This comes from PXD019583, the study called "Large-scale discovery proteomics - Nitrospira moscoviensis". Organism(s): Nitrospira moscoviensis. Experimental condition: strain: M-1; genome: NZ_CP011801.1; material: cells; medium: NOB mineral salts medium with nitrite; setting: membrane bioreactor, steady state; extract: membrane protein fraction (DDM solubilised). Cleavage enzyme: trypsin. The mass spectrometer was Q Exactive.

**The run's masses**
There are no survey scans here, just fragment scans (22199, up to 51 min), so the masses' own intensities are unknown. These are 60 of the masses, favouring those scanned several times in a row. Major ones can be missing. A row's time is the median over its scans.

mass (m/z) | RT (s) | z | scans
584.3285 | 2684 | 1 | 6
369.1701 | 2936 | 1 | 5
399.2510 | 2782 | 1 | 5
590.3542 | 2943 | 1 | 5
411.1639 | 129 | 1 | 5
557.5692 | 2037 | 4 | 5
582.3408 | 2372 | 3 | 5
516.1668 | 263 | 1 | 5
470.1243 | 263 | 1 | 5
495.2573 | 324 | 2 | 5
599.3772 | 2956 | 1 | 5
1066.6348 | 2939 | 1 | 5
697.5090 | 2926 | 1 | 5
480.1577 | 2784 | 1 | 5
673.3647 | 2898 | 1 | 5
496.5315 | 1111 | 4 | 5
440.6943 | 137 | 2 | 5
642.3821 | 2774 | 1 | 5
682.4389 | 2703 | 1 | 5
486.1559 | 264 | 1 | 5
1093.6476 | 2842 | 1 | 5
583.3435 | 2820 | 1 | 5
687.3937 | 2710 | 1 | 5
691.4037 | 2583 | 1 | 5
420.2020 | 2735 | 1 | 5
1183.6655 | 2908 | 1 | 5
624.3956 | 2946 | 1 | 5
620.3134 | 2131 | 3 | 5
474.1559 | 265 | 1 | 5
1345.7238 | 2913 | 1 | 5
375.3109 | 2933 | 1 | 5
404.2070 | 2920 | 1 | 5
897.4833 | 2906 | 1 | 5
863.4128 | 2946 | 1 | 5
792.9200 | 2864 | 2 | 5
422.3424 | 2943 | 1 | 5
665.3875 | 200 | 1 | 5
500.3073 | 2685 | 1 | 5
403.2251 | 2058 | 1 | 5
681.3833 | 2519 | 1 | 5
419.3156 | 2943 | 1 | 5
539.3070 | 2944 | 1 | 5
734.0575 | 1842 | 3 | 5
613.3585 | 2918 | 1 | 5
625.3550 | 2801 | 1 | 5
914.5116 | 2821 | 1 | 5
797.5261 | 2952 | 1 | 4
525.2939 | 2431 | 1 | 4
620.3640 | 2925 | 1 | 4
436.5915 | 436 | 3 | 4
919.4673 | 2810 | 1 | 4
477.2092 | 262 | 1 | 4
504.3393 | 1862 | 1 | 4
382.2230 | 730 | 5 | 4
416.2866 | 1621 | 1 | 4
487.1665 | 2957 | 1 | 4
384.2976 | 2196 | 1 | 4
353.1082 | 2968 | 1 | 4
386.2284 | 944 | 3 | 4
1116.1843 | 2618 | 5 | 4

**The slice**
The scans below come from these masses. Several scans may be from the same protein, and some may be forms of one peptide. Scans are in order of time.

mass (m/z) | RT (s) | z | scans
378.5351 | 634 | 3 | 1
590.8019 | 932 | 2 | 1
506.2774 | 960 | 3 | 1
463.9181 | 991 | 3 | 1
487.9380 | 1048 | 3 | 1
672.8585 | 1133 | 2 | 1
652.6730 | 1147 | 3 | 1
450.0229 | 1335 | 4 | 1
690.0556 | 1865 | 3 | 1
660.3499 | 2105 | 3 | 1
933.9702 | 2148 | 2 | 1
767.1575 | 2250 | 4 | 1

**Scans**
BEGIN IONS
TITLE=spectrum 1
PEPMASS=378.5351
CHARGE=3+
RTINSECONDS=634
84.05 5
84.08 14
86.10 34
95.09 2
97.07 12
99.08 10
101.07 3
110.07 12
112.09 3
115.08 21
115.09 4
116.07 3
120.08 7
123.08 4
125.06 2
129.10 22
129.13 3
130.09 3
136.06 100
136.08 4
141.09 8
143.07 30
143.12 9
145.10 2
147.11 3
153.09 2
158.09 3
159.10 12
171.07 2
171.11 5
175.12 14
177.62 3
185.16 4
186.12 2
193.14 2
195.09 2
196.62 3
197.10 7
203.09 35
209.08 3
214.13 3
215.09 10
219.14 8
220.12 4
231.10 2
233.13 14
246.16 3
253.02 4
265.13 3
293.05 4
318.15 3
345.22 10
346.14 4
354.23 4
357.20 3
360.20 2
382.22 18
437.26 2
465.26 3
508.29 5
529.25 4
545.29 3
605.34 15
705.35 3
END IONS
Leading candidate: GRPAM[Oxidation]PYGLR
Certainty: near certain
Source protein: Putative Peptidase M20 (NITMOv2_4593, A0A0K2GJ51)
Fragment matches: 86.10 is immonium L/I, 382.22 is b4, 605.34 is y5, 175.12 is y1, 345.22 is y3, 197.10 is b2-17, 508.29 is y4, 354.23 is a4, 136.08 is immonium Y, 158.09 is y1-17, 214.13 is b2, 318.15 is internal-PYG, 265.13 is b5^2+, 357.20 is precursor-64^3+, 465.26 is b5-64, 112.09 is immonium R-17

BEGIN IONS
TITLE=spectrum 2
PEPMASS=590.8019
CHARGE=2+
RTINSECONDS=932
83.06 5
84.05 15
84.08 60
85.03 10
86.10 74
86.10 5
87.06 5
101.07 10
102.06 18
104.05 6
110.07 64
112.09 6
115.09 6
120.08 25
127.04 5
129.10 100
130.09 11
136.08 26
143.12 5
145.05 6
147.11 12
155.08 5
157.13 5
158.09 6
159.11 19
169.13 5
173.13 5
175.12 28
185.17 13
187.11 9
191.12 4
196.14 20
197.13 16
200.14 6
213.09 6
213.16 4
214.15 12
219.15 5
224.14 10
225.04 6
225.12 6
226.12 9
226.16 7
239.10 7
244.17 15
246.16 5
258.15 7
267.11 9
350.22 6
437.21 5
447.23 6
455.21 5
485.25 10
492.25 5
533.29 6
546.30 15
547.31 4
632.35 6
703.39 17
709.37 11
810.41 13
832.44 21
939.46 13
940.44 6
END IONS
Leading candidate: QLETYVNSAR
Certainty: near certain
Source protein: Putative Peptidase M20 (NITMOv2_4593, A0A0K2GJ51)
Fragment matches: 86.10 is immonium L/I, 175.12 is y1, 136.08 is immonium Y, 102.06 is immonium E, 84.05 is immonium E-18, 546.30 is y5, 810.41 is y7, 939.46 is y8, 214.15 is a2, 709.37 is y6, 224.14 is b2-18, 101.07 is a1, 158.09 is y1-17, 112.09 is immonium R-17, 225.12 is b2-17, 447.23 is y4, 455.21 is b4-17, 246.16 is y2, 87.06 is immonium N

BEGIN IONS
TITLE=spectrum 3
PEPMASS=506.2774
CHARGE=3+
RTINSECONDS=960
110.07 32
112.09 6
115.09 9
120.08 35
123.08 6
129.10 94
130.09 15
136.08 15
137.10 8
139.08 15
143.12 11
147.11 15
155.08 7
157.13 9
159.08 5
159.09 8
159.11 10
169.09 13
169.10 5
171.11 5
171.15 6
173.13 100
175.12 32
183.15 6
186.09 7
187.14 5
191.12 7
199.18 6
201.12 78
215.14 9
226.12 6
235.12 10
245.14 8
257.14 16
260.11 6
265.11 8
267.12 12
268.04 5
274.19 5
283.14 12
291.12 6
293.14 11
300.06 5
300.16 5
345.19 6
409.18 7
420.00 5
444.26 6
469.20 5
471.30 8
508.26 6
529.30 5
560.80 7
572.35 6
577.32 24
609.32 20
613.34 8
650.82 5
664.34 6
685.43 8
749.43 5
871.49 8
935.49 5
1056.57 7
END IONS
Leading candidate: TVVPGQGELKVSM[Oxidation]R
Certainty: near certain
Source protein: Putative Peptidase M20 (NITMOv2_4593, A0A0K2GJ51)
Fragment matches: 173.13 is a2, 201.12 is b2, 175.12 is y1, 577.32 is y11-64^2+, 609.32 is y11^2+, 283.14 is internal-PGQ, 409.18 is y3, 560.80 is y10^2+, 444.26 is y4-64, 508.26 is y4, 345.19 is y3-64, 572.35 is y5-64, 112.09 is immonium R-17, 469.20 is internal-PGQGE, 300.16 is internal-GEL, 749.43 is y6, 935.49 is y8

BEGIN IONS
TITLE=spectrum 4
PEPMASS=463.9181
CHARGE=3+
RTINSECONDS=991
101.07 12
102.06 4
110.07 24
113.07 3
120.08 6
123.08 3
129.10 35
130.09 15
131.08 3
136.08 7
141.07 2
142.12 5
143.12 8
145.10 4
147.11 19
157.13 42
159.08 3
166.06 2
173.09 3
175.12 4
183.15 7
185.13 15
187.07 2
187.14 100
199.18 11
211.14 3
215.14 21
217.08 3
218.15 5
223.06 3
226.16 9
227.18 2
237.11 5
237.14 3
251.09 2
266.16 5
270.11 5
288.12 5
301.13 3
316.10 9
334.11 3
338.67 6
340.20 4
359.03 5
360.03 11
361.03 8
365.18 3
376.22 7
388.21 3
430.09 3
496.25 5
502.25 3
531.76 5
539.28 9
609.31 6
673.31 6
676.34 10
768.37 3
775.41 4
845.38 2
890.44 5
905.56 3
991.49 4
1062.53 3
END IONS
Leading candidate: TLIATDVHYSAAK
Certainty: near certain
Source protein: DUF5666 domain-containing protein (NITMOv2_0572, A0A0K2G7S6)
Fragment matches: 187.14 is a2, 157.13 is internal-IA-28, 129.10 is y1-18, 110.07 is immonium H, 215.14 is b2, 147.11 is y1, 185.13 is internal-IA, 130.09 is y1-17, 199.18 is internal-LI-28, 676.34 is y6, 539.28 is y5, 136.08 is immonium Y, 376.22 is y4, 338.67 is y6^2+, 890.44 is y8, 218.15 is y2, 288.12 is internal-ATD, 270.11 is internal-ATD-18, 496.25 is y9^2+, 531.76 is y10^2+, 991.49 is y9, 775.41 is y7, 145.10 is y3^2+, 1062.53 is y10, 217.08 is internal-TD, 159.08 is internal-SA, 388.21 is y7^2+, 173.09 is internal-AT, 301.13 is internal-HY, 237.14 is internal-VH, 131.08 is internal-SA-28, 141.07 is internal-SA-18, 227.18 is internal-LI

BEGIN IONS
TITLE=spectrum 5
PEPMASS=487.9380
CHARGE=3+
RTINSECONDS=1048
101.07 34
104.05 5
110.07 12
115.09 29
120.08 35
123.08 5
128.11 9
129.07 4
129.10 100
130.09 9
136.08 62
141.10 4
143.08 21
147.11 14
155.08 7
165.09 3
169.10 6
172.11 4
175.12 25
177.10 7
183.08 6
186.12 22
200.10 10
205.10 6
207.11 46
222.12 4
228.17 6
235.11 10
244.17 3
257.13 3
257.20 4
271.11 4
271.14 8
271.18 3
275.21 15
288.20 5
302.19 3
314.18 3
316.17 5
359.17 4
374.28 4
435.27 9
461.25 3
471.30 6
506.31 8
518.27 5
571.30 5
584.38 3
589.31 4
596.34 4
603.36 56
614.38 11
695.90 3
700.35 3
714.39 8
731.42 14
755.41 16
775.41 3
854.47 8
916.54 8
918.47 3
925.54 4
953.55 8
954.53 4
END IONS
Leading candidate: AAQAGFGKQPAFIR
Certainty: near certain
Source protein: Putative Peptidase M20 (NITMOv2_4593, A0A0K2GJ51)
Fragment matches: 603.36 is y5, 120.08 is immonium F, 101.07 is immonium Q, 115.09 is a2, 175.12 is y1, 143.08 is b2, 731.42 is y6, 435.27 is y3, 916.54 is y8, 271.14 is b3, 506.31 is y4, 714.39 is y6-17, 288.20 is y2, 316.17 is internal-PAF, 596.34 is y11^2+, 271.18 is y2-17, 302.19 is y5^2+, 314.18 is internal-GKQ

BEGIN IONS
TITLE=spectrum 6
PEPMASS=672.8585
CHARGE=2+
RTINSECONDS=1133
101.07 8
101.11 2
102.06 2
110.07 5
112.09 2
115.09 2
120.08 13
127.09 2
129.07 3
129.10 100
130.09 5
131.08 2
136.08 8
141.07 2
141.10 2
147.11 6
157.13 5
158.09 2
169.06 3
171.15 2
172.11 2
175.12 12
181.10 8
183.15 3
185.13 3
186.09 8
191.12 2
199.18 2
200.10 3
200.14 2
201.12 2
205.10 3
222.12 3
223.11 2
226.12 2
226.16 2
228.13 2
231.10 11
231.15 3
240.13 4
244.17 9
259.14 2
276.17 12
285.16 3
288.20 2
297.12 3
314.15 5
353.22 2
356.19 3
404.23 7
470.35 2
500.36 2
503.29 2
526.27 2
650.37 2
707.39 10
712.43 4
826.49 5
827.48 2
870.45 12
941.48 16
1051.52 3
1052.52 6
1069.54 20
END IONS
Leading candidate: FKQAYGFQSLR
Certainty: near certain
Source protein: Putative Peptidase M20 (NITMOv2_4593, A0A0K2GJ51)
Fragment matches: 1069.54 is y9, 941.48 is y8, 120.08 is immonium F, 175.12 is y1, 276.17 is b2, 870.45 is y7, 707.39 is y6, 136.08 is immonium Y, 101.07 is immonium Q, 404.23 is b3, 1052.52 is y9-17, 650.37 is y5, 101.11 is immonium K, 158.09 is y1-17, 112.09 is immonium R-17, 503.29 is y4, 288.20 is y2, 259.14 is b2-17, 526.27 is y9-18^2+

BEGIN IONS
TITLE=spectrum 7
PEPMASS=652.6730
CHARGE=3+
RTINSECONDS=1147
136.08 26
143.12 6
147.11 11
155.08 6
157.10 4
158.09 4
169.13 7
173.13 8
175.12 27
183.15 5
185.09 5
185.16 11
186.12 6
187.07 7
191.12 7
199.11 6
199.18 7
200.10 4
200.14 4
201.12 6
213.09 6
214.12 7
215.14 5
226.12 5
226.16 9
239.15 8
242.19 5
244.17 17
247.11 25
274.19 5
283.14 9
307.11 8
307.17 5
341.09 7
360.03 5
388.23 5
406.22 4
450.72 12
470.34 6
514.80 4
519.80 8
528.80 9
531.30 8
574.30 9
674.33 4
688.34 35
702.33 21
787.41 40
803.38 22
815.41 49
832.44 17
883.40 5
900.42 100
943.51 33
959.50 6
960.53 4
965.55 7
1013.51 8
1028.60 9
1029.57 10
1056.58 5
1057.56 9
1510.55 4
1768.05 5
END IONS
Leading candidate: VREEMGIKLPDNGENVR
Certainty: near certain
Source protein: 2-oxoglutarate:ferredoxin oxidoreductase delta subunit (forD, A0A0K2G932)
Fragment matches: 900.42 is y8, 815.41 is b7, 787.41 is a7, 688.34 is y6, 943.51 is b8, 175.12 is y1, 803.38 is y7, 702.33 is b6, 450.72 is y8^2+, 1028.60 is a9, 574.30 is y5, 528.80 is b9^2+, 1013.51 is y9, 519.80 is b9-18^2+, 239.15 is b2-17, 214.12 is internal-NV, 187.07 is internal-GE, 186.12 is internal-NV-28, 213.09 is internal-PD, 883.40 is y8-17, 1056.58 is b9, 274.19 is y2, 242.19 is internal-IK, 388.23 is y3, 185.09 is internal-PD-28, 674.33 is a6, 158.09 is y1-17

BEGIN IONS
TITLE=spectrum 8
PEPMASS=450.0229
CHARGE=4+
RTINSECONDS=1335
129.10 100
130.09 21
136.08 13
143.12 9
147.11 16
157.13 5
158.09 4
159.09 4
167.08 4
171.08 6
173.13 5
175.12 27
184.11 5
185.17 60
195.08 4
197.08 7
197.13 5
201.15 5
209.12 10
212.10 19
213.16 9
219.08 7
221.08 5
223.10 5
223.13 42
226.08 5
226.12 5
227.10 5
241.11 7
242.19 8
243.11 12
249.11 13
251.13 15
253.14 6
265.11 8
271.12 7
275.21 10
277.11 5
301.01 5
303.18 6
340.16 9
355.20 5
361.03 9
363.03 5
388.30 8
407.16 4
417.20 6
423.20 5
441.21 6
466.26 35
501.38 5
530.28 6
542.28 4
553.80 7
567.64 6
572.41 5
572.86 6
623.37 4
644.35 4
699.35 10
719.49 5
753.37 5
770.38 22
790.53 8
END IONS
Leading candidate: LVPNQTPEKAFALLKK
Certainty: near certain
Source protein: Putative Peptidase M20 (NITMOv2_4593, A0A0K2GJ51)
Fragment matches: 129.10 is y1-18, 185.17 is a2, 130.09 is y1-17, 147.11 is y1, 275.21 is y2, 213.16 is b2, 340.16 is internal-PNQ, 388.30 is y3, 790.53 is y7, 441.21 is internal-PNQT, 572.86 is y10^2+, 572.41 is y5, 355.20 is internal-PEK, 501.38 is y4, 719.49 is y6, 623.37 is y11^2+

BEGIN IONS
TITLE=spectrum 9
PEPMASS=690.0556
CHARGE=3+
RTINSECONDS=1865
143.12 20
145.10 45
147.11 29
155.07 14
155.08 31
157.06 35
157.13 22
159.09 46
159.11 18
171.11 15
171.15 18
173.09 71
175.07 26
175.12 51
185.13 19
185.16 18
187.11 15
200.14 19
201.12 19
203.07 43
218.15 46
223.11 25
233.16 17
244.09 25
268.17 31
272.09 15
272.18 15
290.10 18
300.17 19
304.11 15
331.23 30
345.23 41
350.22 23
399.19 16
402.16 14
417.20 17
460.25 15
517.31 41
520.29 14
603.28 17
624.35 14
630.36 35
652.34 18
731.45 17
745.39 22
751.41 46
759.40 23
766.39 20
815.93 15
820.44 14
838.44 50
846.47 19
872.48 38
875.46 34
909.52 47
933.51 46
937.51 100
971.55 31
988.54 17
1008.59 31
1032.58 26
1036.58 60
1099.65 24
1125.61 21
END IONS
Leading candidate: TAIPRPDSVVVSDTIWIAK
Certainty: near certain
Source protein: Putative Peptidase M20 (NITMOv2_4593, A0A0K2GJ51)
Fragment matches: 937.51 is b9, 173.09 is b2, 1036.58 is b10, 838.44 is b8, 909.52 is a9, 933.51 is y8, 218.15 is y2, 159.09 is immonium W, 751.41 is b7, 145.10 is a2, 203.07 is internal-DS, 517.31 is y4, 155.08 is b2-18, 268.17 is b3-18, 1008.59 is a10, 331.23 is y3, 147.11 is y1, 1032.58 is y9, 175.07 is internal-DS-28, 157.13 is internal-AI-28, 846.47 is y7, 185.13 is internal-AI, 201.12 is y2-17, 200.14 is y2-18, 300.17 is internal-IW, 159.11 is internal-SV-28, 652.34 is internal-PRPDSV, 417.20 is internal-SDTI, 731.45 is y6, 399.19 is internal-PDSV, 272.18 is internal-IW-28, 187.11 is internal-SV, 304.11 is internal-SDT, 460.25 is b9-18^2+, 820.44 is b8-18

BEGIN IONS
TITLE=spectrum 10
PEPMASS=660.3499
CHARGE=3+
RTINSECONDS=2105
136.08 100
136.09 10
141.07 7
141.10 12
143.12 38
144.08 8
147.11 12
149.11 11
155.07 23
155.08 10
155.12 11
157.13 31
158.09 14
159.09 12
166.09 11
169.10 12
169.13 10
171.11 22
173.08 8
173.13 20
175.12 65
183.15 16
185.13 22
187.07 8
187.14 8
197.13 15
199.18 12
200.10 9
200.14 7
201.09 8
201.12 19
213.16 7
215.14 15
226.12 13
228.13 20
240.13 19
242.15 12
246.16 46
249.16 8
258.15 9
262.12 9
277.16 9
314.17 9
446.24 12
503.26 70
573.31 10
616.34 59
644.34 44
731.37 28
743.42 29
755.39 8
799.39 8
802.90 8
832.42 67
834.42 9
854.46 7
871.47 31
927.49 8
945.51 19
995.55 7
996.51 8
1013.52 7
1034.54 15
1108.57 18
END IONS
Leading candidate: KMAELAVQYLTDLGAEAR
Certainty: near certain
Source protein: Putative Peptidase M20 (NITMOv2_4593, A0A0K2GJ51)
Fragment matches: 136.08 is immonium Y, 503.26 is y5, 832.42 is y8, 175.12 is y1, 616.34 is y6, 246.16 is y2, 644.34 is b6, 143.12 is internal-AV-28, 157.13 is internal-LA-28, 871.47 is b8, 743.42 is b7, 731.37 is y7, 171.11 is internal-AV, 185.13 is internal-LA, 228.13 is internal-VQ, 945.51 is y9, 1108.57 is y10, 215.14 is internal-LT, 1034.54 is b9, 197.13 is internal-LT-18, 158.09 is y1-17, 446.24 is y4, 242.15 is internal-LGA, 573.31 is b5, 314.17 is internal-AEL, 277.16 is internal-YL, 927.49 is y9-18, 187.14 is internal-LT-28, 201.09 is internal-AE, 249.16 is internal-YL-28, 854.46 is b8-17, 200.14 is internal-VQ-28

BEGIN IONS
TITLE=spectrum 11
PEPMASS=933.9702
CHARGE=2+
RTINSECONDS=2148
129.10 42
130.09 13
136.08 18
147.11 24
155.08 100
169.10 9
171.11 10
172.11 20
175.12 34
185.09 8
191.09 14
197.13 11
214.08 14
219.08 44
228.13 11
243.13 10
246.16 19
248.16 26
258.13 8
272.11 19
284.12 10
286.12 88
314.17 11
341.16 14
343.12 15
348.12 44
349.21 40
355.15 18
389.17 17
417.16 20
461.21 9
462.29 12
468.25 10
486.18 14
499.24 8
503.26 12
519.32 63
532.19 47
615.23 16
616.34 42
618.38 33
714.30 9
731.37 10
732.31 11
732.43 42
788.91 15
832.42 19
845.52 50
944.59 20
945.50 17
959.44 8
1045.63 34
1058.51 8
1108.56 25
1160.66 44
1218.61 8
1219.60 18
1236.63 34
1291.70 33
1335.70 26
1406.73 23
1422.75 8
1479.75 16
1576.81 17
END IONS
Compared with scan 10, the neutral mass is about 112.10 Da lighter. The peaks in common include scan 10's y1, y2, y5, y6, y7, y8, y9 and y10. Moved by the same mass: that scan's b5 to 461.21 (b4 here).
Leading candidate: M[Oxidation]AELAVQYLTDLGAEAR
Certainty: near certain
Source protein: Putative Peptidase M20 (NITMOv2_4593, A0A0K2GJ51)
Fragment matches: 155.08 is b2-64, 219.08 is b2, 348.12 is b3, 616.34 is y6, 175.12 is y1, 1236.63 is y11, 1335.70 is y12, 1108.56 is y10, 1406.73 is y13, 832.42 is y8, 246.16 is y2, 136.08 is immonium Y, 1219.60 is y11-17, 945.50 is y9, 191.09 is a2, 503.26 is y5, 314.17 is internal-AEL, 284.12 is b3-64, 468.25 is b5-64, 731.37 is y7, 461.21 is b4, 1218.61 is y11-18
Probable co-eluting peptide: ASMPGMMDTVLNVGLTTK/2 at m/z 933.46, with 147.11 is y1, 248.16 is y2, 349.21 is y3, 462.29 is y4, 519.32 is y5, 618.38 is y6, 732.43 is y7, 845.52 is y8, 1045.63 is y10, 1160.66 is y11, 1291.70 is y12, 1422.75 is y13, 1479.75 is y14, 1576.81 is y15

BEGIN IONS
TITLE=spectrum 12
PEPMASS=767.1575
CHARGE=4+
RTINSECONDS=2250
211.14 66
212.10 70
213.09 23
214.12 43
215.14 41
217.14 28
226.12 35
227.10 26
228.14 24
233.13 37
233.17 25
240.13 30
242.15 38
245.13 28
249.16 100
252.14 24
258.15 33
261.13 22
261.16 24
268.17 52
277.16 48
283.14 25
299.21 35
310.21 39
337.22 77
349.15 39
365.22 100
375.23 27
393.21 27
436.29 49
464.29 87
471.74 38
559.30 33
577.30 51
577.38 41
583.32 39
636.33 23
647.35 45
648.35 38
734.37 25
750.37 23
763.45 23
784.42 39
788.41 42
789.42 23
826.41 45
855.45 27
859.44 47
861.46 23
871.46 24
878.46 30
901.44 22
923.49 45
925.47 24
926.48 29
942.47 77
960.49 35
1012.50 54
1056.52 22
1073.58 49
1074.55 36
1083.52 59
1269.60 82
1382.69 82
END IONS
Leading candidate: KM[Oxidation]LTSPNATIFPGPLVLWAWNEHAVEK
Certainty: near certain
Source protein: 2-oxoglutarate:ferredoxin oxidoreductase delta subunit (forD, A0A0K2G932)
Fragment matches: 365.22 is internal-PGPL, 464.29 is internal-PGPLV, 1269.60 is y10, 1382.69 is y11, 942.47 is b9-18, 1083.52 is y9, 1012.50 is y8, 268.17 is internal-GPL, 577.30 is b5, 1073.58 is b10, 859.44 is b8, 923.49 is y16^2+, 826.41 is y7, 788.41 is b7, 577.38 is internal-PGPLVL, 784.42 is b15-17^2+, 583.32 is y5, 310.21 is internal-PLV, 471.74 is b9-18^2+, 960.49 is b9, 559.30 is b5-18, 258.15 is y2-18, 375.23 is y3, 283.14 is internal-PNA, 252.14 is internal-PGP, 789.42 is y13-17^2+

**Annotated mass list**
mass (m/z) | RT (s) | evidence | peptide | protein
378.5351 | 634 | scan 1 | GRPAM[Oxidation]PYGLR | Putative Peptidase M20 (A0A0K2GJ51)
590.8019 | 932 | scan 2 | QLETYVNSAR | Putative Peptidase M20 (A0A0K2GJ51)
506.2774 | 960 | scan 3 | TVVPGQGELKVSM[Oxidation]R | Putative Peptidase M20 (A0A0K2GJ51)
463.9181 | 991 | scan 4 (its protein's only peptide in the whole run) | TLIATDVHYSAAK | DUF5666 domain-containing protein (A0A0K2G7S6) (rests on one peptide)
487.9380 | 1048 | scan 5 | AAQAGFGKQPAFIR | Putative Peptidase M20 (A0A0K2GJ51)
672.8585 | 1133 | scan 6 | FKQAYGFQSLR | Putative Peptidase M20 (A0A0K2GJ51)
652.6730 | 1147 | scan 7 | VREEMGIKLPDNGENVR | forD
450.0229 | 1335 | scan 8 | LVPNQTPEKAFALLKK | Putative Peptidase M20 (A0A0K2GJ51)
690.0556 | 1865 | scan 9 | TAIPRPDSVVVSDTIWIAK | Putative Peptidase M20 (A0A0K2GJ51)
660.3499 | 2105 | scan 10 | KMAELAVQYLTDLGAEAR | Putative Peptidase M20 (A0A0K2GJ51)
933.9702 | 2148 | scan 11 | M[Oxidation]AELAVQYLTDLGAEAR | Putative Peptidase M20 (A0A0K2GJ51)
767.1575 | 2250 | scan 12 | KM[Oxidation]LTSPNATIFPGPLVLWAWNEHAVEK | forD

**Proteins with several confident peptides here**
- Scans 1, 2, 3, 5, 6, 8, 9, 10 and 11: 9 peptides of Putative Peptidase M20 (NITMOv2_4593, A0A0K2GJ51). These scans cover residues 6-15, 43-60, 167-195, 272-282, 315-344 and 379-392 of its 455 residues.
- Scans 7 and 12: 2 peptides of 2-oxoglutarate:ferredoxin oxidoreductase delta subunit (forD, A0A0K2G932). These scans cover residues 59-85 and 196-212 of its 256 residues.